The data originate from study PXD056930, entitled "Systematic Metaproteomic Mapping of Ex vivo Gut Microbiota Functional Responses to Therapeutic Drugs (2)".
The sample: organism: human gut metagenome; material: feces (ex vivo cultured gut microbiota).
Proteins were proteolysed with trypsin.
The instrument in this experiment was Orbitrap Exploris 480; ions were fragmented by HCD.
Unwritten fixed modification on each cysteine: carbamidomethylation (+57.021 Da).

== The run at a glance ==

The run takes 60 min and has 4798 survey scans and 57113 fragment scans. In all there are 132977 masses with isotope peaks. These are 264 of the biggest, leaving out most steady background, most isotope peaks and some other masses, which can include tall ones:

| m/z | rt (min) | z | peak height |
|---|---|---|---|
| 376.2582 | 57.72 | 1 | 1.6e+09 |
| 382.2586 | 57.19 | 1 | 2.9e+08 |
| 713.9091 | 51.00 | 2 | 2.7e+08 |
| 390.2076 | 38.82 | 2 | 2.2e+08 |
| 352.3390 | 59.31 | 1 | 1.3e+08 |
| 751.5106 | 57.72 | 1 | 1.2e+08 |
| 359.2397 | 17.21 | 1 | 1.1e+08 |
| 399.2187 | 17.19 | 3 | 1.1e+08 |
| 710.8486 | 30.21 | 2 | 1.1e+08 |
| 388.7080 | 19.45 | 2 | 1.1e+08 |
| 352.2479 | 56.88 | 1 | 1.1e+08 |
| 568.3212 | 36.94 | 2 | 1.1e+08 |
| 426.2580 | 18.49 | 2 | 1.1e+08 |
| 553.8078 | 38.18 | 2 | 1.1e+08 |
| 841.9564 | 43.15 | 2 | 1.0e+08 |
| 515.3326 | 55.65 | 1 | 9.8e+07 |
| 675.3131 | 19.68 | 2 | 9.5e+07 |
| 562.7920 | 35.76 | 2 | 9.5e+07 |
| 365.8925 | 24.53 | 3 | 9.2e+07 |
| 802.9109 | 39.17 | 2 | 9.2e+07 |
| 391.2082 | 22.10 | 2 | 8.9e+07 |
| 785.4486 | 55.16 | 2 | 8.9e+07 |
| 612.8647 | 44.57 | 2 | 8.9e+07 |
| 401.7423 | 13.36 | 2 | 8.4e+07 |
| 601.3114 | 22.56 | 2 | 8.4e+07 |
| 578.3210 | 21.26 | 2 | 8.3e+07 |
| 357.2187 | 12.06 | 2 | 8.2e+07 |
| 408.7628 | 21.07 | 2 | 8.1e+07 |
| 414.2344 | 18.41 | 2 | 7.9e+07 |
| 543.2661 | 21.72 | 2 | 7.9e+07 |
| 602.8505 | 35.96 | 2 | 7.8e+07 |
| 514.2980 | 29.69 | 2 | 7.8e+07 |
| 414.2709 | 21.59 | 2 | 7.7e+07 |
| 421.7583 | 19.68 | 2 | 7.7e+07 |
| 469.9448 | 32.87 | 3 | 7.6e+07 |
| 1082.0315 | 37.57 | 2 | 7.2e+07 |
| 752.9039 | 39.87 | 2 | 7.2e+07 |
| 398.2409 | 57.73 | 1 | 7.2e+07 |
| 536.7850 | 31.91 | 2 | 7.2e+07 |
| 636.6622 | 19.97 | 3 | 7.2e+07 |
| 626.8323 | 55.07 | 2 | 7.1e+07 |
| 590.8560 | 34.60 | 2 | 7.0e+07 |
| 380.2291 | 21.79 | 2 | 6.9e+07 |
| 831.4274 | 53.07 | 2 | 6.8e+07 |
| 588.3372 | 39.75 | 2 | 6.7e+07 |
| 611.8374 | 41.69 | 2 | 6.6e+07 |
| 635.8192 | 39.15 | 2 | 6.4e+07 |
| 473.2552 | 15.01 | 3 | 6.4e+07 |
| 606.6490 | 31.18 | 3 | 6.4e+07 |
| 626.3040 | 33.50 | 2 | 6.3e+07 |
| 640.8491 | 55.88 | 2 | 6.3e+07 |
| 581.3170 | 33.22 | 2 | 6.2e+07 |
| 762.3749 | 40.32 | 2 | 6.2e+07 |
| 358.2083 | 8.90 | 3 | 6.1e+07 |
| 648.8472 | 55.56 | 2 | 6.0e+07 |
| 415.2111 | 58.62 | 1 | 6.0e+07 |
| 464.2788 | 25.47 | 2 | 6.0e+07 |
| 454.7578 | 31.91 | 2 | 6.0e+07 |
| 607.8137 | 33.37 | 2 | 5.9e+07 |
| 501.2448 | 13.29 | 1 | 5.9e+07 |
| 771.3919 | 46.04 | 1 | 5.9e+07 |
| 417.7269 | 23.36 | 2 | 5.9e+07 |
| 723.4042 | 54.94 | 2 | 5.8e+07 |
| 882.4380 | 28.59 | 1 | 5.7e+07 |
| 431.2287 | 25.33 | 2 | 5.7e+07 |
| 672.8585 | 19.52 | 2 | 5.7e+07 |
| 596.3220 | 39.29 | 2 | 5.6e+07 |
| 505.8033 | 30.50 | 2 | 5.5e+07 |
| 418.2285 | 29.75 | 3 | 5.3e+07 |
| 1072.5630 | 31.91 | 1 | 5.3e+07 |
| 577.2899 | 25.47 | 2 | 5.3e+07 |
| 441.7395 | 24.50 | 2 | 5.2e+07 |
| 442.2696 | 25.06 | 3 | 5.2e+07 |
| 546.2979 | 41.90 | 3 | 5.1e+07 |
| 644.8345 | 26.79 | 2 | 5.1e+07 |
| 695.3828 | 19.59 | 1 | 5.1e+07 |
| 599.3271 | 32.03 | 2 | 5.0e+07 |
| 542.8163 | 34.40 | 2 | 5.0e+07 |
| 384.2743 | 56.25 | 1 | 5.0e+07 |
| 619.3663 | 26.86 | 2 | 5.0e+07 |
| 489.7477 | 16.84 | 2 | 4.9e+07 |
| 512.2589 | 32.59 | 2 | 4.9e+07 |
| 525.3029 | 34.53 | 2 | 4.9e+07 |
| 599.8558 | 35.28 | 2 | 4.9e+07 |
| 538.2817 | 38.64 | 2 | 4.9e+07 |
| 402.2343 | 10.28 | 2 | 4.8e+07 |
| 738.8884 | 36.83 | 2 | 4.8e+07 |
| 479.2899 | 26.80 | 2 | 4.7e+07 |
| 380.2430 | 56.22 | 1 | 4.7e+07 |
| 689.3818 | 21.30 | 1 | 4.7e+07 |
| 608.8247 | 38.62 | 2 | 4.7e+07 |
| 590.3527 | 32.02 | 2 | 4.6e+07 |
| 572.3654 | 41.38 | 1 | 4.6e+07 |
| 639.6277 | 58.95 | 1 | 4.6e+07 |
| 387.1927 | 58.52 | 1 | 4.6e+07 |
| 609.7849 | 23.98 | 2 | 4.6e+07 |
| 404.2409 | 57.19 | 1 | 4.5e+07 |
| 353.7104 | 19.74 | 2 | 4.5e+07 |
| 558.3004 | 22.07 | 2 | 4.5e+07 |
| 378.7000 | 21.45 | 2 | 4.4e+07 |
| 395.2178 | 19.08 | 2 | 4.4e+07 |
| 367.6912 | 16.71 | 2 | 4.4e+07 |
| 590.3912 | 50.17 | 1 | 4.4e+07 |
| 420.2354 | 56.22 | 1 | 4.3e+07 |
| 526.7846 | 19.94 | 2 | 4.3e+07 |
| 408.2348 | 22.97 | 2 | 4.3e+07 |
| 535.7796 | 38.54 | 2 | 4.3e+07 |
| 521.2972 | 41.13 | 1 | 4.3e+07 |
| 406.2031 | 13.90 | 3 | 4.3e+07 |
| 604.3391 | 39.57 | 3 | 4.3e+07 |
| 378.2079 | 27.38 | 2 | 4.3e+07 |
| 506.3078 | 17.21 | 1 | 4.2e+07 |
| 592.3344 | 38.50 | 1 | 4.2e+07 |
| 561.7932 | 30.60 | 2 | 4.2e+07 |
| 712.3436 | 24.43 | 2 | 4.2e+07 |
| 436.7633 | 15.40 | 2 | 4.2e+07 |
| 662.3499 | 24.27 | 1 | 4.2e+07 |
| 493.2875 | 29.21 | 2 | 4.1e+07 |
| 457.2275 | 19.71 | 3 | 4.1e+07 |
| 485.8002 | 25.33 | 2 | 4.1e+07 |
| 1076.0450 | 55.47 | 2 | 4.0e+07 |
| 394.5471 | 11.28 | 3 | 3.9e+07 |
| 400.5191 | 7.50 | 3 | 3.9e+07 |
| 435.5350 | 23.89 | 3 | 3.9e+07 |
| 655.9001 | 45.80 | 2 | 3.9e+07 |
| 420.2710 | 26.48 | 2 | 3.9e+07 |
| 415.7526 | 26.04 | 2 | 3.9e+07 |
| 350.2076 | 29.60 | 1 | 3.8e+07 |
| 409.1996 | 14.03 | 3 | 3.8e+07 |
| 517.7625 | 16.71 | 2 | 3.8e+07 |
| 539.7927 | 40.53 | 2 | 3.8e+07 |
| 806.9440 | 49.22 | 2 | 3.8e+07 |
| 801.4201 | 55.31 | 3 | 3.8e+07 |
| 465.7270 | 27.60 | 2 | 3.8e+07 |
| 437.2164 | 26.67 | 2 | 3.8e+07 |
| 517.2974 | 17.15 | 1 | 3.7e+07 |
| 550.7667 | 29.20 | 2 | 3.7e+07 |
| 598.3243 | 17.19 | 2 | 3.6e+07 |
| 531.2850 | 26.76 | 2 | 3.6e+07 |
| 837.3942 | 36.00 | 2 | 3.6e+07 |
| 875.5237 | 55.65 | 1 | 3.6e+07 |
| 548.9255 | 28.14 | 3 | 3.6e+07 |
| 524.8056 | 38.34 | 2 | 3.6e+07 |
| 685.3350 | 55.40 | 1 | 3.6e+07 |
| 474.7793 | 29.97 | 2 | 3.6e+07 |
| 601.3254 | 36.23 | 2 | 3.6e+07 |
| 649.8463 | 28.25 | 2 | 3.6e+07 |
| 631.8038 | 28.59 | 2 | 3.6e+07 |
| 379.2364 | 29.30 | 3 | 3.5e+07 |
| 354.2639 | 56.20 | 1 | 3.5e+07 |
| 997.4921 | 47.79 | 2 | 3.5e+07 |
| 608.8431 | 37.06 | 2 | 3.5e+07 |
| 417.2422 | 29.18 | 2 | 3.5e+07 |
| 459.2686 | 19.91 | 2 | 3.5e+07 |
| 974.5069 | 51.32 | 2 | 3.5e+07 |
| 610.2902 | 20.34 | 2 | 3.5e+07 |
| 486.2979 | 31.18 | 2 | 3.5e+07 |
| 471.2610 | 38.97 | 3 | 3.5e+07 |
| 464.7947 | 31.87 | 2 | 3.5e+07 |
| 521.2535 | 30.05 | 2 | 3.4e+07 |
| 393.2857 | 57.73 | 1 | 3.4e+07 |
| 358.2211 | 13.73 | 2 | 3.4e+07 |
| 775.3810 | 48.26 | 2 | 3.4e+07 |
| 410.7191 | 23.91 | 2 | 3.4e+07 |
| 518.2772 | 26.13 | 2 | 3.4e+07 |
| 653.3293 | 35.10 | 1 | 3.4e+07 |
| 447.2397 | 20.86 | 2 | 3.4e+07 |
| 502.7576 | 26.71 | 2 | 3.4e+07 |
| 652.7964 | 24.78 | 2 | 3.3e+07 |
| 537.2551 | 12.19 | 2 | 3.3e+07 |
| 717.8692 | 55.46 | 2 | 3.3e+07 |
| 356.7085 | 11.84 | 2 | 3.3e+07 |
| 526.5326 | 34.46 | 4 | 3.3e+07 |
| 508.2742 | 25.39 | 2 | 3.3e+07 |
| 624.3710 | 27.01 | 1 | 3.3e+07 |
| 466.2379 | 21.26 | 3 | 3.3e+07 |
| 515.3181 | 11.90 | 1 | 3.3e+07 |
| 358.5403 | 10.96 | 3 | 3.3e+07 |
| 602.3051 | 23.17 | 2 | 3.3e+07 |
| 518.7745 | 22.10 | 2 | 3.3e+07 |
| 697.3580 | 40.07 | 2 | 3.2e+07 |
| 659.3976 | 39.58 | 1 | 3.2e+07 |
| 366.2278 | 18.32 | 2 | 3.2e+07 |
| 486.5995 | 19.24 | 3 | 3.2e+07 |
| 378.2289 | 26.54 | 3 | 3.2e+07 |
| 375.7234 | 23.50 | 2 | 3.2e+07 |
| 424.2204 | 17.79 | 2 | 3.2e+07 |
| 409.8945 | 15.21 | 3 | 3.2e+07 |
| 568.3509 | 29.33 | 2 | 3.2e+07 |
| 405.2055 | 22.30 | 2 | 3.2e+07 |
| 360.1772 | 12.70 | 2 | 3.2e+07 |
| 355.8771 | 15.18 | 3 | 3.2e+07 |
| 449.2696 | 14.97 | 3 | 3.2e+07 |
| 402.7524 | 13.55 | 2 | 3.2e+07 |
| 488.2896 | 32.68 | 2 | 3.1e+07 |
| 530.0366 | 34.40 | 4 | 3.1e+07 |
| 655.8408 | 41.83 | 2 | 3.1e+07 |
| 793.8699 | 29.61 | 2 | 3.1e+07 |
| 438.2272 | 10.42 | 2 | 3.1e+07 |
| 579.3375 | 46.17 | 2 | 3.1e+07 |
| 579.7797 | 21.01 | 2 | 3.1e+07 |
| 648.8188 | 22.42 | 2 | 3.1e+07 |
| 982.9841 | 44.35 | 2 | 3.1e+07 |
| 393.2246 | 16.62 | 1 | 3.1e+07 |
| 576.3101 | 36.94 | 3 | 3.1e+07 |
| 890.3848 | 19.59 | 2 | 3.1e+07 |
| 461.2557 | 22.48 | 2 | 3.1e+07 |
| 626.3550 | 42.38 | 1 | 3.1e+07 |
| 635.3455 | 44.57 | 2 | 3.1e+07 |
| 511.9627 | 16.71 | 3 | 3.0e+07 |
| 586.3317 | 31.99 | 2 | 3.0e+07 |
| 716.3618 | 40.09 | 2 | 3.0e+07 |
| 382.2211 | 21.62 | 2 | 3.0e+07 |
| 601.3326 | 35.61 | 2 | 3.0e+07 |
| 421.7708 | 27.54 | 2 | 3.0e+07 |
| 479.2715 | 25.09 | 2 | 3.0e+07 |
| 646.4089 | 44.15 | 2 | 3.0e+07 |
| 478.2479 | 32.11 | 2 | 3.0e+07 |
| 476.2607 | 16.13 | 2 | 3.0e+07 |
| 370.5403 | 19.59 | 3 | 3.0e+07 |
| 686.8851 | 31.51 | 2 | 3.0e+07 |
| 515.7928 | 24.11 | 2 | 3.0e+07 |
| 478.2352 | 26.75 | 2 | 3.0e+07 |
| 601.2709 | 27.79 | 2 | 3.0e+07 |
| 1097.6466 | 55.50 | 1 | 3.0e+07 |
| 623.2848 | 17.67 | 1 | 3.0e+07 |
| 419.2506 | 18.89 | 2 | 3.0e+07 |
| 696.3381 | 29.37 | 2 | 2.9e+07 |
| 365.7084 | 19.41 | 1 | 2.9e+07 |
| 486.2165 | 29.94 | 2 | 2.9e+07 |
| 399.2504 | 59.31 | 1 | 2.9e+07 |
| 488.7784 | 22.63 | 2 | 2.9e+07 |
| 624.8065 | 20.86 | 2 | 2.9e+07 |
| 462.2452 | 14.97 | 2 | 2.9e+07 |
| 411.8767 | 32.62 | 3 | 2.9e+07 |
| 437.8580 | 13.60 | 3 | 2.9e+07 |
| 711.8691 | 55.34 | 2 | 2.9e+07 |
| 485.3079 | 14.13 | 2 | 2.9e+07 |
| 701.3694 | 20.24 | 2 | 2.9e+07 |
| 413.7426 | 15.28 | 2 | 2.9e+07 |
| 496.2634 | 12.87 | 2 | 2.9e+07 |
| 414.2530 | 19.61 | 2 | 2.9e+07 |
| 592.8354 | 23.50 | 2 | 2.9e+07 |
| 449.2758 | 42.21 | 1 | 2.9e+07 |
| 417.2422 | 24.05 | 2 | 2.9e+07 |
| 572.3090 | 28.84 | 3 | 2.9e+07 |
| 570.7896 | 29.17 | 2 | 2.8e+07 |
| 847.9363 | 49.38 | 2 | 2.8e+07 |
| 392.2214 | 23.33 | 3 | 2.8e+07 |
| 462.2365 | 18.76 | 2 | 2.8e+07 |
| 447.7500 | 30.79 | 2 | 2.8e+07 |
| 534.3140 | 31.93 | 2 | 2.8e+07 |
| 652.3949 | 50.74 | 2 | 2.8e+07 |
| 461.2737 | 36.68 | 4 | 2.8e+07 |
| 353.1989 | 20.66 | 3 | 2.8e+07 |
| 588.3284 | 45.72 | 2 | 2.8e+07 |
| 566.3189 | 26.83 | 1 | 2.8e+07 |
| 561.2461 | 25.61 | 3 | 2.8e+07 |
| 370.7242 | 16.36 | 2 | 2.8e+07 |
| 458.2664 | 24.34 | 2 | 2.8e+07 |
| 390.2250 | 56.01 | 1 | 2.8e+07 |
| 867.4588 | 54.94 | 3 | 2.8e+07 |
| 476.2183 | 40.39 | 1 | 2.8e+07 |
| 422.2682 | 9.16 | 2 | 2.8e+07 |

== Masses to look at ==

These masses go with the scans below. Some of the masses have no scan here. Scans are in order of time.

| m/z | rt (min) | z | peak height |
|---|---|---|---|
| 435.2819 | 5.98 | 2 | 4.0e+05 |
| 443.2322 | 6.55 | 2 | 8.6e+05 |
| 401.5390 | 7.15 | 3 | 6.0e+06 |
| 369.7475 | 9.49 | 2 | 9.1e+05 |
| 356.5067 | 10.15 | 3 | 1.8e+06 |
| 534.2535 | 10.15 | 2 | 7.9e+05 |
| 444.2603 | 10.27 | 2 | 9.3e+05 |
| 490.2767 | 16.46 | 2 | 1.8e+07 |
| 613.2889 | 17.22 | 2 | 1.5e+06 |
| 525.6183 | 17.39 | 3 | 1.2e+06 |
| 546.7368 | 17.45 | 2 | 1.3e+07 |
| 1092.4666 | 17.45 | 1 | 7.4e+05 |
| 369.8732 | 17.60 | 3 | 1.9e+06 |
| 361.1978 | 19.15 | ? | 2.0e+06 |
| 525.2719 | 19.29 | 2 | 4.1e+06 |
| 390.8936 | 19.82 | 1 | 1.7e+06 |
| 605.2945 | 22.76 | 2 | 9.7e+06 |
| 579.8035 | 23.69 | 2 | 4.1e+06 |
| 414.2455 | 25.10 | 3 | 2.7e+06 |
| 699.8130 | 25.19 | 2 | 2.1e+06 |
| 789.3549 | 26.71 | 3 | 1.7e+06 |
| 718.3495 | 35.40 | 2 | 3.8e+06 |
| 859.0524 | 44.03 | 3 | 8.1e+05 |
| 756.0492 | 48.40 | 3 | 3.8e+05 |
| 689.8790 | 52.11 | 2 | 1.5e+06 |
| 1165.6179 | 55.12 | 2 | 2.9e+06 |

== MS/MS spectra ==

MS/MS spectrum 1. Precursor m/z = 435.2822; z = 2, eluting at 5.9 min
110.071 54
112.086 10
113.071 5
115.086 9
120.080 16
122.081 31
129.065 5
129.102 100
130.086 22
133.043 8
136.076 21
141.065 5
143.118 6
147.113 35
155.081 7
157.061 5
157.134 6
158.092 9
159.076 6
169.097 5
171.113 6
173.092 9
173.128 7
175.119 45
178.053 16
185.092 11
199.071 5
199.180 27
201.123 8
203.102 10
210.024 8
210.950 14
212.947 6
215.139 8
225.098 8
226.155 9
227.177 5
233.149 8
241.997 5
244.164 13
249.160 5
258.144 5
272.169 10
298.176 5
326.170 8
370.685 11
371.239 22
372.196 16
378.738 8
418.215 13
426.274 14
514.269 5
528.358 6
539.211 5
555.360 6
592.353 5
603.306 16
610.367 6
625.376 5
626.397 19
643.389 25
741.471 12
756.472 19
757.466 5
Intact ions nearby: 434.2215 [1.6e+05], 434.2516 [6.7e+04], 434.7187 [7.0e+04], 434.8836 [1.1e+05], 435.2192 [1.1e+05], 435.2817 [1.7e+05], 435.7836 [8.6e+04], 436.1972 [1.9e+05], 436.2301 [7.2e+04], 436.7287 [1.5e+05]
Likeliest peptide: LLDRKPK
Conf.: 98%
Peaks accounted for:
ion	m/z
imm(R-NH3)	112.086
y1-H2O	129.102
y1-NH3	130.086
y1	147.113
a2	199.180
y2-H2O	226.155
b2	227.177
y2	244.164
y6++	378.738
precursor-H2O++	426.274
y4	528.358
y5-H2O	625.376
b5	626.397
y5	643.389
y6	756.472

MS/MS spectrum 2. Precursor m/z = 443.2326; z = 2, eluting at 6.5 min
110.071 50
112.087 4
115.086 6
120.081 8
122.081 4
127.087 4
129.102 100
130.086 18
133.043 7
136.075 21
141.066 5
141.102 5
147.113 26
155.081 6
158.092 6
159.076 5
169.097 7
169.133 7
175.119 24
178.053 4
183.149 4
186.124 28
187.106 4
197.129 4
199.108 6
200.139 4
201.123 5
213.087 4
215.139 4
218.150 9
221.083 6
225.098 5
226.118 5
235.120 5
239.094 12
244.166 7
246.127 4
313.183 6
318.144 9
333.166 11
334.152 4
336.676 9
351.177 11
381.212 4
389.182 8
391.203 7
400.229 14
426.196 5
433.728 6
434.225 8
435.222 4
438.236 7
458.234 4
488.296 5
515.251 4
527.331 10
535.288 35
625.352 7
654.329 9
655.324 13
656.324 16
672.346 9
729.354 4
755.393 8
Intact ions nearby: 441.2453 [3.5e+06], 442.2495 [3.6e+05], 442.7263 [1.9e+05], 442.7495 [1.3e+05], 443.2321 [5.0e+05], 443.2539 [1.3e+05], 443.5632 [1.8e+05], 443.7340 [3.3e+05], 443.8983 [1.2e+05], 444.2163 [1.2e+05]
Likeliest peptide: NVHPGYAK
Conf.: 99%
Peaks accounted for:
ion	m/z
imm(H)	110.071
y1-H2O	129.102
y1-NH3	130.086
imm(Y)	136.075
y1	147.113
a2	186.124
y2-H2O	200.139
y2-NH3	201.123
y2	218.150
internal PGY	318.144
b3-H2O	333.166
b3-NH3	334.152
y6++	336.676
b3	351.177
y3	381.212
internal PGYA	389.182
precursor-H2O++	434.225
y4	438.236
y5	535.288
y6-NH3	655.324
y6	672.346

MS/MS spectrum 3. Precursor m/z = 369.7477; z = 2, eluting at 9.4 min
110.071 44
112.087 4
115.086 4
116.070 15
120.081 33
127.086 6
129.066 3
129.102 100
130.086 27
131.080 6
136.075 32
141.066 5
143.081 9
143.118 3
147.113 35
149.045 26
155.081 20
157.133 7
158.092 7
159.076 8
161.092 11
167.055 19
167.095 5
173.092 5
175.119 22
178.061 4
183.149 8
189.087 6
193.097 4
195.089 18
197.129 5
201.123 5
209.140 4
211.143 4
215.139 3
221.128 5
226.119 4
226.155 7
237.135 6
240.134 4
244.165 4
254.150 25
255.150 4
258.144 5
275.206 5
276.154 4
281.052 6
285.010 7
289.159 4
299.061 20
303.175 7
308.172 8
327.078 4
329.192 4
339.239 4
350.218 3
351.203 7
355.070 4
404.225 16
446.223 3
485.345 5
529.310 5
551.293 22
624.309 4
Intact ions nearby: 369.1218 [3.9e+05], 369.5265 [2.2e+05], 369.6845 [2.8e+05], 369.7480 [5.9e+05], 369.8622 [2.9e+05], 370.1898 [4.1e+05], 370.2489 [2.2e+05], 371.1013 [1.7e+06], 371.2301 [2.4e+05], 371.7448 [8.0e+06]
Likeliest peptide: none found

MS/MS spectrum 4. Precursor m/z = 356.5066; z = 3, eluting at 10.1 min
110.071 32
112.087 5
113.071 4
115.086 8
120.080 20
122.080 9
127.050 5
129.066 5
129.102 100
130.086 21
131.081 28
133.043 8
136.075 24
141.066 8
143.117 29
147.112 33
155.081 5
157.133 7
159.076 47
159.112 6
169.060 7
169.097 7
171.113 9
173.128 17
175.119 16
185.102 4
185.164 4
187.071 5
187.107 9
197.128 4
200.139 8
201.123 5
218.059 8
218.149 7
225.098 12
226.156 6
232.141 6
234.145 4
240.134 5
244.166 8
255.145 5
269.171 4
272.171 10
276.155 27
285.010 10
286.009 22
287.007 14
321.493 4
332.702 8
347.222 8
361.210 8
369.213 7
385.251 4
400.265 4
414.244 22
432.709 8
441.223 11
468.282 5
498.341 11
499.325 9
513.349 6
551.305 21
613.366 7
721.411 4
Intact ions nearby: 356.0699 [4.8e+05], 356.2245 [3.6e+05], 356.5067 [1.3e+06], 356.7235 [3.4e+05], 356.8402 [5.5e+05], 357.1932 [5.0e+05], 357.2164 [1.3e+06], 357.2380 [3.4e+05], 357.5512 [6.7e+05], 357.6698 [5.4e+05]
Likeliest peptide: DACGIHARPA
Conf.: 99%
Peaks accounted for:
ion	m/z
imm(H)	110.071
imm(R-NH3)	112.087
imm(C(cam))	133.043
a2	159.076
b2-H2O	169.060
y2-H2O	169.097
b2	187.071
y2	187.107
y5++	276.155
y6++	332.702
y7++	361.210
y4	414.244
y8-NH3++	432.709
y8++	441.223
y5	551.305
y7	721.411

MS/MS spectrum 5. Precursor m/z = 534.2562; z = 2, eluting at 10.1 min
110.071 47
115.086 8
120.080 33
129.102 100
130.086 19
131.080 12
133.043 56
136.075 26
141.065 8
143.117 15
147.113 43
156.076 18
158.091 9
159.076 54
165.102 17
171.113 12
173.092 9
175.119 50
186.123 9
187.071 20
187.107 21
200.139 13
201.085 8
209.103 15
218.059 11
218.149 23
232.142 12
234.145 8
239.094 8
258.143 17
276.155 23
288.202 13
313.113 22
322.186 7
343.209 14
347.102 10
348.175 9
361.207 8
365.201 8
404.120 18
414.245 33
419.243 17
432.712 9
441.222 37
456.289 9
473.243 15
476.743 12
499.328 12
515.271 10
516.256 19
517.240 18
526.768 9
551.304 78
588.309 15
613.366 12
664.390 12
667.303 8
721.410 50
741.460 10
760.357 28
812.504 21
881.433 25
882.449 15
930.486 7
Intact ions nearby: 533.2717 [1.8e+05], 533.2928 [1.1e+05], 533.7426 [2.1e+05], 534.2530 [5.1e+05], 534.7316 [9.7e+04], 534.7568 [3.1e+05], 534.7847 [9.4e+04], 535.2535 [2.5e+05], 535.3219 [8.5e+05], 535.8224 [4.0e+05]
The same neutral mass as scan 4, in a different charge state and at about the same time. The peaks in common include that scan's b2, y2, y4, y5, y5++, y7, y7++ and y8++.
Likeliest peptide: DACGIHARPA
Conf.: 99%
Peaks accounted for:
ion	m/z
imm(H)	110.071
imm(C(cam))	133.043
a2	159.076
b2	187.071
y2	187.107
y5++	276.155
internal IHA	322.186
y3	343.209
b3	347.102
y7++	361.207
b4	404.120
y4	414.245
y8-NH3++	432.712
y8++	441.222
y9++	476.743
y5	551.304
y6	664.390
y7	721.410
y8	881.433

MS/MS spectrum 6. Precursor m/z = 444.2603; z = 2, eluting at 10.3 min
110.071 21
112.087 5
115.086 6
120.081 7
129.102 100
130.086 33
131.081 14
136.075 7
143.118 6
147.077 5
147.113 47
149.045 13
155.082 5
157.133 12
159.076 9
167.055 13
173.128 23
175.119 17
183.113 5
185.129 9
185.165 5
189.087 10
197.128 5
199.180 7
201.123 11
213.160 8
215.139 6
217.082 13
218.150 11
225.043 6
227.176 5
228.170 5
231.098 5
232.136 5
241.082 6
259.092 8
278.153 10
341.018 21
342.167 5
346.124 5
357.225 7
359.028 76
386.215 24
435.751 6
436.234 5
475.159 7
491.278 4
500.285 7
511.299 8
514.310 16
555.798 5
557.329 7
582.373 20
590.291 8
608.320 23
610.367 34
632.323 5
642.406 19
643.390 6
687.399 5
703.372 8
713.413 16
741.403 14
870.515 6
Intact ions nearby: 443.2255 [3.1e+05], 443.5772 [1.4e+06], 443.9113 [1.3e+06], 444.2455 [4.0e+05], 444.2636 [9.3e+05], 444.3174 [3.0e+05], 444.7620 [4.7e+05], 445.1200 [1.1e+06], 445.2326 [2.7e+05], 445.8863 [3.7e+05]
Likeliest peptide: TVRPGVMK
Conf.: 95%
Peaks accounted for:
ion	m/z
imm(R-NH3)	112.087
y1-H2O	129.102
y1-NH3	130.086
y1	147.113
a2	173.128
b2-H2O	183.113
b2	201.123
y2	278.153
b3	357.225
precursor-NH3++	435.751
b5	511.299
a6	582.373
b6	610.367
y6	687.399
a7	713.413
b7	741.403

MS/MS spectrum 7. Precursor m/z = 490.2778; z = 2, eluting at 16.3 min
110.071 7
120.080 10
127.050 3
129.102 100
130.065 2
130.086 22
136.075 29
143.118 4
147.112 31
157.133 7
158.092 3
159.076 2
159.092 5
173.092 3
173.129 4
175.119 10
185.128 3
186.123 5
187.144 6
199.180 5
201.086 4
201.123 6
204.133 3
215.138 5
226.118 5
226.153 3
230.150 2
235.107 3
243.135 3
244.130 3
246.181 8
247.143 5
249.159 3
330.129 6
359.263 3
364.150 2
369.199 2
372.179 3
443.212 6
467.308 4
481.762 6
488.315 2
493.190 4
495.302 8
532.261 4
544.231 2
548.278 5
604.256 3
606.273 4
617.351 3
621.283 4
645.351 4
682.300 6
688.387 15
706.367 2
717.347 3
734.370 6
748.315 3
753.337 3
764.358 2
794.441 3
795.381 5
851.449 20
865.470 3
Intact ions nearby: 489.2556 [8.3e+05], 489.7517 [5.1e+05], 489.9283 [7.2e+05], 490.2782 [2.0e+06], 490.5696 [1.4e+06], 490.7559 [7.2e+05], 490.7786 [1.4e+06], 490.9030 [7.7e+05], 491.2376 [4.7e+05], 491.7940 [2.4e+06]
Likeliest peptide: KYAEELVK
Conf.: 99%
Peaks accounted for:
ion	m/z
y1-H2O	129.102
y1-NH3	130.086
imm(Y)	136.075
y1	147.112
y2	246.181
internal AEE	330.129
y3	359.263
internal YAE	364.150
internal EEL	372.179
internal AEEL	443.212
precursor-NH3++	481.762
internal YAEE	493.190
b5-NH3	604.256
y5	617.351
b5	621.283
y6	688.387
b6-NH3	717.347
b6	734.370
y7	851.449

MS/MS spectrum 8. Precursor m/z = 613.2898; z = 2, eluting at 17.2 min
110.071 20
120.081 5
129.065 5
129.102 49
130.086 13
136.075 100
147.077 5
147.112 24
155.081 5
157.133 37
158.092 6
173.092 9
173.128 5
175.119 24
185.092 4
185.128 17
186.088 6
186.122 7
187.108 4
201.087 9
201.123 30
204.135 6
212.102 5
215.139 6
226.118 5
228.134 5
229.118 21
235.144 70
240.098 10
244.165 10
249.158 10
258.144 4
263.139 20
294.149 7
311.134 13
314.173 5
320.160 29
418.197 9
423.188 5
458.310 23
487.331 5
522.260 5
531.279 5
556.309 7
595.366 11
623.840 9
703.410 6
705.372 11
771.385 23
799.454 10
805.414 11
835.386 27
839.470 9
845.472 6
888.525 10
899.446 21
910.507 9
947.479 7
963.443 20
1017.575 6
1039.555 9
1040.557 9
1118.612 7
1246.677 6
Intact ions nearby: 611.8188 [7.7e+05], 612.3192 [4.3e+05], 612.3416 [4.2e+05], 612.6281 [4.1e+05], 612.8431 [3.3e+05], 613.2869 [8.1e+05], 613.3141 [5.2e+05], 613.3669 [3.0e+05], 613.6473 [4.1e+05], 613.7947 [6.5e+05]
Likeliest peptide: YVGAPSEVEM[Oxidation]K
Conf.: 99%
Peaks accounted for:
ion	m/z
y1-H2O	129.102
y1-NH3	130.086
imm(Y)	136.075
y1	147.112
internal GAP	226.118
internal VGA	228.134
a2	235.144
b2	263.139
y2	294.149
b3	320.160
y7++	418.197
y3	423.188
y4	522.260
y7-CH4SO	771.385
y7	835.386
y9-CH4SO	899.446
y9	963.443

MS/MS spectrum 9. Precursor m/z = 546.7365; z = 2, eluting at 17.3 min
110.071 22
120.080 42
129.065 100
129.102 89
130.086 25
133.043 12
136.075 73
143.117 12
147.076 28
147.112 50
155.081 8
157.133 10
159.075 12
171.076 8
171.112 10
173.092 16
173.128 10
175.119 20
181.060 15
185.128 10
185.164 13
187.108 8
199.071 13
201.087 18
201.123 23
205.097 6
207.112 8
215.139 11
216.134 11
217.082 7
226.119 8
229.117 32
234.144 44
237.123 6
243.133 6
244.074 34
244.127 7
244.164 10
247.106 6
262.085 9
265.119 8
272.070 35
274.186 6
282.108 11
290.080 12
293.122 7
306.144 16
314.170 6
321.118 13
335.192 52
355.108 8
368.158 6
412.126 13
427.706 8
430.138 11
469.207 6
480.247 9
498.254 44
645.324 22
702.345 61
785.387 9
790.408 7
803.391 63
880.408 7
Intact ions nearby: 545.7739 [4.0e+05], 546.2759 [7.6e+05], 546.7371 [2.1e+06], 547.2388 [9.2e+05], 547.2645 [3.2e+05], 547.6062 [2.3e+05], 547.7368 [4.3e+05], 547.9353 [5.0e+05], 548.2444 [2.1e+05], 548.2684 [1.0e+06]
Likeliest peptide: ECTGFYTSK
Conf.: 99%
Peaks accounted for:
ion	m/z
imm(F)	120.080
y1-H2O	129.102
y1-NH3	130.086
imm(C(cam))	133.043
imm(Y)	136.075
y1	147.112
internal TG	159.075
internal GF	205.097
y2-H2O	216.134
y2	234.144
internal YT-CO	237.123
internal YT-H2O	247.106
a2	262.085
internal YT	265.119
b2-H2O	272.070
b2	290.080
internal TGF	306.144
y3	335.192
internal GFY	368.158
b4-H2O	430.138
internal TGFY	469.207
y4-H2O	480.247
y4	498.254
y5	645.324
y6	702.345
y7-H2O	785.387
y7	803.391

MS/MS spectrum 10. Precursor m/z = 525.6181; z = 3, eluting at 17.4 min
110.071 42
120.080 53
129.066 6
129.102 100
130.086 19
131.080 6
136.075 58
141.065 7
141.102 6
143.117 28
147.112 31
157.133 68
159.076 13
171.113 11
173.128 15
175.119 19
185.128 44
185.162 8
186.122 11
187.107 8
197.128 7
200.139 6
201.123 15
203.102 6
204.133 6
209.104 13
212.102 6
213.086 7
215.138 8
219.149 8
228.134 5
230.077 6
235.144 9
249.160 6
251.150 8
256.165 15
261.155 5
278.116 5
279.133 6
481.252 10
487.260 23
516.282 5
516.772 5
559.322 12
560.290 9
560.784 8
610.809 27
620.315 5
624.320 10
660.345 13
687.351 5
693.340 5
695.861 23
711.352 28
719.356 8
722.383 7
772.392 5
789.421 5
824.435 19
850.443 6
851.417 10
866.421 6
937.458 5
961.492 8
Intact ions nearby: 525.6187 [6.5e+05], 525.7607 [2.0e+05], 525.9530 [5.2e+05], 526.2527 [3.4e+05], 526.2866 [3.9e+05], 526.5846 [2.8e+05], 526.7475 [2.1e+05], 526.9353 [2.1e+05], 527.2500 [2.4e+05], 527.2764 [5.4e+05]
Likeliest peptide: ALAVTGTHLSHPNTR
Conf.: 99%
Peaks accounted for:
ion	m/z
imm(H)	110.071
a2	157.133
y1	175.119
b2	185.128
b3	256.165
y8++	481.252
y4	487.260
y10++	560.290
y11++	610.809
y5	624.320
y12++	660.345
y13-NH3++	687.351
y6-H2O	693.340
y13++	695.861
y6	711.352
y7	824.435
y8	961.492

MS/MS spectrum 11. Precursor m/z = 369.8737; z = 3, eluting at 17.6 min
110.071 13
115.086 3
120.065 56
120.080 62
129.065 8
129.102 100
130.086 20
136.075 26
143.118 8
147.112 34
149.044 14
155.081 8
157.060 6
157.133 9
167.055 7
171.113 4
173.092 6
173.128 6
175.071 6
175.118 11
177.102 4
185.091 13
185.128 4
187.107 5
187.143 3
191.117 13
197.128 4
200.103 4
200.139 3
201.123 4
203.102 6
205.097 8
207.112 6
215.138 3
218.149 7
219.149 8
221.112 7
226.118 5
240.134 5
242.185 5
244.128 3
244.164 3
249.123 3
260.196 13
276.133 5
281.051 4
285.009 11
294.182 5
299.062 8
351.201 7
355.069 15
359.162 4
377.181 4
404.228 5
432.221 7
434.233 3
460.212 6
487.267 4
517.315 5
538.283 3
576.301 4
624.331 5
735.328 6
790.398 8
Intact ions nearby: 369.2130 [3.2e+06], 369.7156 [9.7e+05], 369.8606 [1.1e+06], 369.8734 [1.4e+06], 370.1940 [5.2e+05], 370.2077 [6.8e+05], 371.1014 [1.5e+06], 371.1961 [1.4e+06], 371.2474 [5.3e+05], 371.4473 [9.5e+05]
Likeliest peptide: LGAAEKYDIK
Conf.: 90%
Peaks accounted for:
ion	m/z
y1-H2O	129.102
y1-NH3	130.086
imm(Y)	136.075
a2	143.118
y1	147.112
b2	171.113
y2-H2O	242.185
y2	260.196
y4	538.283

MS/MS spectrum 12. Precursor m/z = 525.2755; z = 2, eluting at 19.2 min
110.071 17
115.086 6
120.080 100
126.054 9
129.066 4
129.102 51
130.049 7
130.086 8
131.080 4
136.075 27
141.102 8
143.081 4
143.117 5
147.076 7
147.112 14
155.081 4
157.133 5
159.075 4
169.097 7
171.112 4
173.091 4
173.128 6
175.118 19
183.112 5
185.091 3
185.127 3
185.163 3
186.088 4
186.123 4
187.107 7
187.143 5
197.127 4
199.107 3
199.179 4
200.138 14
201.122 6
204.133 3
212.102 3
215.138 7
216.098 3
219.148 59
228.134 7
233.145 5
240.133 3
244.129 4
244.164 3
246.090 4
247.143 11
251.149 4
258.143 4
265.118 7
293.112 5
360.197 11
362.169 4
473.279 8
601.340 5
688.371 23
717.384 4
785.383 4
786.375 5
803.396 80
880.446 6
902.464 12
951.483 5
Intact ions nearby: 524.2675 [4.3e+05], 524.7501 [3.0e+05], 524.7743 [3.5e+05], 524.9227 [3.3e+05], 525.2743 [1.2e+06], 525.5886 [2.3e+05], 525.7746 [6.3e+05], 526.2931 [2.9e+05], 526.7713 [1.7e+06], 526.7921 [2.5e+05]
Likeliest peptide: FVDSQLGQR
Conf.: 99%
Peaks accounted for:
ion	m/z
imm(F)	120.080
internal LG-CO	143.117
internal LG	171.112
y1	175.118
internal GQ	186.088
internal SQ	216.098
a2	219.148
b2	247.143
y3	360.197
b3	362.169
y4	473.279
y5	601.340
y6	688.371
y7-H2O	785.383
y7-NH3	786.375
y7	803.396
y8	902.464

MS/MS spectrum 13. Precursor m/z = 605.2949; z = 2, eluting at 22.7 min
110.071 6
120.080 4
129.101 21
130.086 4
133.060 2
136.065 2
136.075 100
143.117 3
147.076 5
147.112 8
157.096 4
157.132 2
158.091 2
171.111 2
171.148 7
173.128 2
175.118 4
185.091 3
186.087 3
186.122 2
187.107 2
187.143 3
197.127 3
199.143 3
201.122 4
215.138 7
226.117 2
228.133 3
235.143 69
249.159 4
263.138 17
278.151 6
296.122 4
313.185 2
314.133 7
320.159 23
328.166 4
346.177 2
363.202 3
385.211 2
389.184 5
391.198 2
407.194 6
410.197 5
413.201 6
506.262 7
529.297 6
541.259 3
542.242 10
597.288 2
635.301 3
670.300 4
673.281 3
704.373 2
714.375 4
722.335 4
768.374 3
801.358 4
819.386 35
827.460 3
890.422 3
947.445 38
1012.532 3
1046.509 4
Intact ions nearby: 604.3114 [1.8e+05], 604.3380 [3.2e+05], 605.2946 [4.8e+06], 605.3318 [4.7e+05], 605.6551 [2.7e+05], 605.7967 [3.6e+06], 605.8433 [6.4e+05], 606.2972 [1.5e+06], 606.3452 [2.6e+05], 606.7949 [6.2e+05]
Relative to scan 8, this peptide measures about 15.99 Da lighter. Recurring here: that scan's b2, b3 and y1. Shifted by that mass, divided by the ion's charge: that scan's y2 to 278.151, y3 to 407.194, y4 to 506.262, y7 to 819.386, y7++ to 410.197.
Likeliest peptide: YVGAPSEVEMK
Conf.: 99%
Peaks accounted for:
ion	m/z
y1-H2O	129.101
y1-NH3	130.086
imm(Y)	136.075
y1	147.112
internal VG	157.096
internal PS	185.091
internal GAP	226.117
internal VGA	228.133
a2	235.143
b2	263.138
y2	278.151
internal PSE-H2O	296.122
internal PSE	314.133
b3	320.159
a4	363.202
y3-H2O	389.184
b4	391.198
y3	407.194
y7++	410.197
internal PSEV	413.201
y4	506.262
internal PSEVE	542.242
y5	635.301
internal PSEVEM	673.281
y6	722.335
y7	819.386
y8	890.422
y9	947.445
y10	1046.509

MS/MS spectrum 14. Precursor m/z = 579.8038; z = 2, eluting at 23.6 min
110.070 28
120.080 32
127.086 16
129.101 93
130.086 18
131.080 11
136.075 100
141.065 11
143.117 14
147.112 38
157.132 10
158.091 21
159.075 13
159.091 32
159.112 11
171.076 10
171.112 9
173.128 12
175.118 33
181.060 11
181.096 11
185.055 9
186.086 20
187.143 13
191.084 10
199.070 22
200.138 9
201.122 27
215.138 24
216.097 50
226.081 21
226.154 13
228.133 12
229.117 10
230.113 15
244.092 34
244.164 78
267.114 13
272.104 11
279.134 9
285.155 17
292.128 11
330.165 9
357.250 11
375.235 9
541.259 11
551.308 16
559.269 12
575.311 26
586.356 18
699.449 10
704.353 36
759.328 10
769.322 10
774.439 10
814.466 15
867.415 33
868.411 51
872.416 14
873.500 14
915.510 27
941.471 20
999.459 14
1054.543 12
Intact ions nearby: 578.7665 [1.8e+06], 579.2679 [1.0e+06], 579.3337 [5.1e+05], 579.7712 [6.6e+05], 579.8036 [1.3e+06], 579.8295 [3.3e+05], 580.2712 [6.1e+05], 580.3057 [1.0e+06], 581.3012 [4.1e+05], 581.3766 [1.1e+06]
Likeliest peptide: NETDLTQIPK
Conf.: 99%
Peaks accounted for:
ion	m/z
y1-H2O	129.101
y1-NH3	130.086
y1	147.112
a2	216.097
b2-H2O	226.081
y2-H2O	226.154
b2	244.092
y2	244.164
internal TDL	330.165
y3	357.250
y5	586.356
y6	699.449
y7	814.466
y8	915.510

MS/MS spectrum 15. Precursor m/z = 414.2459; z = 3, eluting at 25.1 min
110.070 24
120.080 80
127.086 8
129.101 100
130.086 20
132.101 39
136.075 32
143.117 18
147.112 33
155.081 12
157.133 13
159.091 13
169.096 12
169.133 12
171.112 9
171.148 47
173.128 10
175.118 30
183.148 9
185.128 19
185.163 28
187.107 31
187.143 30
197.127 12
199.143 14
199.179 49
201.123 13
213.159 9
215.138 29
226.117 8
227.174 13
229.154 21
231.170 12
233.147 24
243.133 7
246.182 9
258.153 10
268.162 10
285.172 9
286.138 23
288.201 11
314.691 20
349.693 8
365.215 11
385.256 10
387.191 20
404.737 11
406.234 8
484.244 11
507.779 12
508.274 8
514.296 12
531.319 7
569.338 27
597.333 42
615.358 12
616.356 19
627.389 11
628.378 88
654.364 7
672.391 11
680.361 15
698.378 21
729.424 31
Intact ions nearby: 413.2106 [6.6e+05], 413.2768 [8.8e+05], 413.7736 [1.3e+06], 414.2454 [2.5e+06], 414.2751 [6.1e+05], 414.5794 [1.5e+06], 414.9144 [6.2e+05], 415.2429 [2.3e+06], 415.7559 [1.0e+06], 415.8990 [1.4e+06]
Likeliest peptide: ILGDITPEKVR
Conf.: 99%
Peaks accounted for:
ion	m/z
y1	175.118
a2	199.179
b2	227.174
internal LGD	286.138
y5++	314.691
y6++	365.215
y3-NH3	385.256
y9++	507.779
y4-NH3	514.296
y4	531.319
y5	628.378
y6	729.424

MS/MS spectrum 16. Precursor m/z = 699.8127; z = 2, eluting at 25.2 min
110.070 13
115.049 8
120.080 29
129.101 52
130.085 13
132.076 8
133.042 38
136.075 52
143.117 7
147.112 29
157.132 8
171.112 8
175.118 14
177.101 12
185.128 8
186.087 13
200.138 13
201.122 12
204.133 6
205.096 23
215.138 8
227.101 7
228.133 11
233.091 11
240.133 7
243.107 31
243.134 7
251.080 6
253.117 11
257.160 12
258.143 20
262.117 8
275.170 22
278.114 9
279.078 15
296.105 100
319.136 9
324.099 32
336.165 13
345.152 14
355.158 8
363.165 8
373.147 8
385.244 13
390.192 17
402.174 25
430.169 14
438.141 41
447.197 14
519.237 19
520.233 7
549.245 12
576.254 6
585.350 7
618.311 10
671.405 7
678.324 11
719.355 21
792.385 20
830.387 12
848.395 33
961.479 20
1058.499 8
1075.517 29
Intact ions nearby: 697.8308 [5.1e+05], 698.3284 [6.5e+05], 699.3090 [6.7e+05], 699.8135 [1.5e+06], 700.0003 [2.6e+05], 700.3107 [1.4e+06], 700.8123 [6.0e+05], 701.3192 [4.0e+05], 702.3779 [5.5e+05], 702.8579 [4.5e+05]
Likeliest peptide: CYNIETVEDQK
Conf.: 99%
Peaks accounted for:
ion	m/z
y1-H2O	129.101
y1-NH3	130.085
a1	133.042
imm(Y)	136.075
y1	147.112
internal NI-CO	200.138
internal TV	201.122
internal IE-CO	215.138
internal NI	228.133
internal IE	243.134
y2-H2O	257.160
y2-NH3	258.143
y2	275.170
a2	296.105
b2	324.099
y3	390.192
b3	438.141
y4	519.237
internal YNIE	520.233
y5	618.311
y6	719.355
y7-H2O	830.387
y7	848.395
y8	961.479
y9-NH3	1058.499
y9	1075.517

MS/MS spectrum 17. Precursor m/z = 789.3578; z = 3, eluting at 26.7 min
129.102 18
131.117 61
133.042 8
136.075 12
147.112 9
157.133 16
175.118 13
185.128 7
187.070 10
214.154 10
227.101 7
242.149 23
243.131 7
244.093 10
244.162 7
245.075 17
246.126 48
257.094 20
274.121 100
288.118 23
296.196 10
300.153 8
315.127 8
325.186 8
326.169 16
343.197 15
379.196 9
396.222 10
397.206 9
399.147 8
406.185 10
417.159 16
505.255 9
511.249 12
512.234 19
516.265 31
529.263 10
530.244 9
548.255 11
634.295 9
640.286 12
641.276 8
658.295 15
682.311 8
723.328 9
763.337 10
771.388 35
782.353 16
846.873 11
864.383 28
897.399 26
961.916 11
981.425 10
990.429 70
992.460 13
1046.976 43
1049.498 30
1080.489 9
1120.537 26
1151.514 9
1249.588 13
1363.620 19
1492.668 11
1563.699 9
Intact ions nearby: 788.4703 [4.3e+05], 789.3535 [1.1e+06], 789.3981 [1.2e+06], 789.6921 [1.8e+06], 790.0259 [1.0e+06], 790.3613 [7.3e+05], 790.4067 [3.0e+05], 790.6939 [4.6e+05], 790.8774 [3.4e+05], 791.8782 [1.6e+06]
Likeliest peptide: LCIGETEAENEAGKTEEVCAR
Conf.: 99%
Peaks accounted for:
ion	m/z
imm(C(cam))	133.042
y1	175.118
internal GE	187.070
internal EN	244.093
a2	246.126
b2	274.121
internal GET	288.118
internal IGE	300.153
internal AEN	315.127
y3	406.185
internal GETE	417.159
y4	505.255
y5	634.295
y12++	682.311
y6	763.337
y14++	782.353
y15++	846.873
y7	864.383
y16++	897.399
y17++	961.916
y18-H2O++	981.425
y18++	990.429
y19++	1046.976
y9	1049.498
y10	1120.537
y11	1249.588
y12	1363.620
y13	1492.668
y14	1563.699

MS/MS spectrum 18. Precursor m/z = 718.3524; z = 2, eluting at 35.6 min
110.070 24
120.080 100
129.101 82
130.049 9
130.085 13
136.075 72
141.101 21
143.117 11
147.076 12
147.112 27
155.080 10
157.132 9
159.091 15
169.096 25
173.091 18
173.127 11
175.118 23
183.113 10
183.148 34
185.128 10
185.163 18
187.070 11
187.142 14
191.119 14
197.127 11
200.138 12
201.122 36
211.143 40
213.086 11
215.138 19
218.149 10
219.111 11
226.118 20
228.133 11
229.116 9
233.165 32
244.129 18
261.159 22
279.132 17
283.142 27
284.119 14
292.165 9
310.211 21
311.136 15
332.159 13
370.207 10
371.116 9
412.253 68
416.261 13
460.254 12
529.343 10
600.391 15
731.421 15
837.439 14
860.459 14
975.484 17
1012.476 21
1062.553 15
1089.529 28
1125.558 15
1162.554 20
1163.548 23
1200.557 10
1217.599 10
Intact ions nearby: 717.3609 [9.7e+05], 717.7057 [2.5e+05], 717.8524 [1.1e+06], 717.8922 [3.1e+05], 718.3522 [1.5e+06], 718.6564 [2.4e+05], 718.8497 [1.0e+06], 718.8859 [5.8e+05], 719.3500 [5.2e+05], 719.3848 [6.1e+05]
Likeliest peptide: FAQNDEMALGALR
Conf.: 99%
Peaks accounted for:
ion	m/z
imm(F)	120.080
y1	175.118
a2	191.119
b2	219.111
y4	416.261
y5	529.343
y7	731.421
y8	860.459
y9	975.484
y10	1089.529
y11-NH3	1200.557
y11	1217.599

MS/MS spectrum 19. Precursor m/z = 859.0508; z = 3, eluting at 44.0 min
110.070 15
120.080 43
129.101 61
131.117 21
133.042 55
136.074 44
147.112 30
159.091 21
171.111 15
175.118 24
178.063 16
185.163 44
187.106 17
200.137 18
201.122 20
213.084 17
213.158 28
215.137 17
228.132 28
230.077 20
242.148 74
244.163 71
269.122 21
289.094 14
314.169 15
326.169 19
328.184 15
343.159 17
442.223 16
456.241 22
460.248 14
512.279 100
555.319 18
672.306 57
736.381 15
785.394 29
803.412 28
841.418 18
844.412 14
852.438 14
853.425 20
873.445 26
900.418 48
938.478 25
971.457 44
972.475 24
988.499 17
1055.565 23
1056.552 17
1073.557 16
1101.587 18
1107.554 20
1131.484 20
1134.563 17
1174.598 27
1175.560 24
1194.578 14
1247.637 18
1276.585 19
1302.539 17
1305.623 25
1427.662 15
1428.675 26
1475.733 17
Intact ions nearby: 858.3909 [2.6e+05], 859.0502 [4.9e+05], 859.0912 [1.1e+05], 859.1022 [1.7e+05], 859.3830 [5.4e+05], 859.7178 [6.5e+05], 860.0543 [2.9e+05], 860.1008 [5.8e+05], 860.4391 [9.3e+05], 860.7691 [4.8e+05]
Likeliest peptide: IQVDVLDCLGCGNCADICPGNPK
Conf.: 99%
Peaks accounted for:
ion	m/z
y1-H2O	129.101
imm(C(cam))	133.042
y1	147.112
b2	242.148
y2	244.163
internal PGN	269.122
internal VDV	314.169
internal DVL	328.184
internal QVD	343.159
internal QVDV	442.223
b4	456.241
y5	512.279
y6	672.306
y7	785.394
y8	900.418
y9	971.457
y10	1131.484
y12	1302.539

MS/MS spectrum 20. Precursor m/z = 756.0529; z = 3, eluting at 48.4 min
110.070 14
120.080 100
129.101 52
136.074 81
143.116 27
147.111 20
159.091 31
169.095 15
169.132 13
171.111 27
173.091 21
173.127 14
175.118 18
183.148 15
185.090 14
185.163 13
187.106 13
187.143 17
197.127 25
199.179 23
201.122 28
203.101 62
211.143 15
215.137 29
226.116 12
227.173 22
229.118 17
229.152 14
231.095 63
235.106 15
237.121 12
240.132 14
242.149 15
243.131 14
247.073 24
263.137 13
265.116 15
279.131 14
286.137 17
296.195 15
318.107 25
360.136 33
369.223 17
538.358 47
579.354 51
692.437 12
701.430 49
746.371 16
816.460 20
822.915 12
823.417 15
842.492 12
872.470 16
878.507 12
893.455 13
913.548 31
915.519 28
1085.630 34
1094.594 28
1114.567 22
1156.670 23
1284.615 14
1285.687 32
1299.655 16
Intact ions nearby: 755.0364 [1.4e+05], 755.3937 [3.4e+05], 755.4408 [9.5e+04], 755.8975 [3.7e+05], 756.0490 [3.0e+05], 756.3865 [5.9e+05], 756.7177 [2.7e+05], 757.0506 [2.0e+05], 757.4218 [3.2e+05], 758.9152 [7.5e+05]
Likeliest peptide: TEEYVDMIEAGIVDPTKVTR
Conf.: 90%
Peaks accounted for:
ion	m/z
imm(Y)	136.074
y1	175.118
a2	203.101
b2	231.095
internal AGI	242.149
b3	360.136
y6	701.430
y7	816.460
y16++	872.470
y8	915.519
y10	1085.630
y11	1156.670
y12	1285.687

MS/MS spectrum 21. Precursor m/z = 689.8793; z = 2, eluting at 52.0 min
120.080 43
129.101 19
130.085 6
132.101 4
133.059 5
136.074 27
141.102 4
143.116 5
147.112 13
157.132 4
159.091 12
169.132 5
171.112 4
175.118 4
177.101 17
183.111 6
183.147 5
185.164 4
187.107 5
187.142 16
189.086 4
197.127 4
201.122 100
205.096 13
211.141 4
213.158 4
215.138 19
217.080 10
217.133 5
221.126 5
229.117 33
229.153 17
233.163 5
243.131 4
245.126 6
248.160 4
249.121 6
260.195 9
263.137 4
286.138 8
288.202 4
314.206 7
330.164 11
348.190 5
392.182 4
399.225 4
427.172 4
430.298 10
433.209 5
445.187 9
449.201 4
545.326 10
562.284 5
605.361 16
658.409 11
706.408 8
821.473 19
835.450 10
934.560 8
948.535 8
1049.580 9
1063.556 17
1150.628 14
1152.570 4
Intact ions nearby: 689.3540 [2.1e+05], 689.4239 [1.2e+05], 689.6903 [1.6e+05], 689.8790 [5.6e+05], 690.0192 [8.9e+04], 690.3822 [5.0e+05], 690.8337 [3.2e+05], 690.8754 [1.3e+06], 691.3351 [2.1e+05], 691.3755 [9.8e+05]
Likeliest peptide: DITDLYIDGILK
Conf.: 99%
Peaks accounted for:
ion	m/z
y1-H2O	129.101
y1-NH3	130.085
imm(Y)	136.074
internal GI-CO	143.116
y1	147.112
internal GI	171.112
internal IT-CO	187.142
internal TD-CO	189.086
internal IT-H2O	197.127
a2	201.122
internal IT	215.138
internal TD	217.080
b2	229.117
y2	260.195
internal IDG	286.138
b3	330.164
y4	430.298
b4	445.187
internal YIDG	449.201
y5	545.326
y6	658.409
y7	821.473
y8	934.560
y9	1049.580
y10	1150.628

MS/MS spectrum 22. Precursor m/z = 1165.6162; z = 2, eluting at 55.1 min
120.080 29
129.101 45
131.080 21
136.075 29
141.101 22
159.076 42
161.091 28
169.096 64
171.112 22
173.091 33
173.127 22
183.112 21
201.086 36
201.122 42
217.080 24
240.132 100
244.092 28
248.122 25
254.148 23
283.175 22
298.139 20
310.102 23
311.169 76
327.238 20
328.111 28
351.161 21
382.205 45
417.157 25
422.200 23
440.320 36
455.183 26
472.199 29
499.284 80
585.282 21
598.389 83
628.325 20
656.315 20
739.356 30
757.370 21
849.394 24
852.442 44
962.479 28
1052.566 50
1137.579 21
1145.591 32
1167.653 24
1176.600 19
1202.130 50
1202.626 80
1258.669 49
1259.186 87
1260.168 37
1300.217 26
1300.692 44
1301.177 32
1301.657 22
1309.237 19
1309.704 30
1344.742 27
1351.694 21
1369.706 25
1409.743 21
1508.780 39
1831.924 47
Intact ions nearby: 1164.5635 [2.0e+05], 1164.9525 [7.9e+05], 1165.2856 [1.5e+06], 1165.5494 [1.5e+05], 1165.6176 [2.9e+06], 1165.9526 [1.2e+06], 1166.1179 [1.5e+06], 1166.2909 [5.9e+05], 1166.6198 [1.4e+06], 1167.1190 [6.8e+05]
Likeliest peptide: EVNELATILKEEYGIEPAAAAV
Conf.: 90%
Peaks accounted for:
ion	m/z
imm(Y)	136.075
y2-H2O	171.112
a2	201.122
internal PAA	240.132
internal EPA	298.139
internal PAAA	311.169
internal PAAAA	382.205
b4	472.199
y6	499.284
b5	585.282
y7	628.325
b6	656.315
b7-H2O	739.356
b7	757.370
b8-H2O	852.442
b12-H2O	1351.694
b12	1369.706
b16	1831.924

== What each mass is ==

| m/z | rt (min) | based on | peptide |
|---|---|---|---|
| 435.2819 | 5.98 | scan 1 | LLDRKPK |
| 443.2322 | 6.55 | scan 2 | NVHPGYAK |
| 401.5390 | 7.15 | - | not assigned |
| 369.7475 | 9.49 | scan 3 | not assigned |
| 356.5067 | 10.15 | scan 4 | DACGIHARPA |
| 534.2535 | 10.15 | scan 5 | DACGIHARPA |
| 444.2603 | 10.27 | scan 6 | TVRPGVMK |
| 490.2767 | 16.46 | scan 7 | KYAEELVK |
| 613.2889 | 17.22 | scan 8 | YVGAPSEVEM[Oxidation]K |
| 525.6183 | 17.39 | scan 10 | ALAVTGTHLSHPNTR |
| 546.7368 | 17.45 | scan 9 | ECTGFYTSK |
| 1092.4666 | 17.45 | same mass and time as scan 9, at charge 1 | ECTGFYTSK |
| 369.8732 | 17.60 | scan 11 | LGAAEKYDIK |
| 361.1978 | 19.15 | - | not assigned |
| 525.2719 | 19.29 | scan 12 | FVDSQLGQR |
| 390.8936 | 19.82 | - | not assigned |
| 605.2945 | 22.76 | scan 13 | YVGAPSEVEMK |
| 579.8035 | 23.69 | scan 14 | NETDLTQIPK |
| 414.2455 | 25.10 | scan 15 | ILGDITPEKVR |
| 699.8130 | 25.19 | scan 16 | CYNIETVEDQK |
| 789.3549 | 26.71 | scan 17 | LCIGETEAENEAGKTEEVCAR |
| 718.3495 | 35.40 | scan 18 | FAQNDEMALGALR |
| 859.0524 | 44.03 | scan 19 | IQVDVLDCLGCGNCADICPGNPK |
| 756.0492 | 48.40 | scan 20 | TEEYVDMIEAGIVDPTKVTR |
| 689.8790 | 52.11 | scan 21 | DITDLYIDGILK |
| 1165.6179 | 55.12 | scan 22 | EVNELATILKEEYGIEPAAAAV |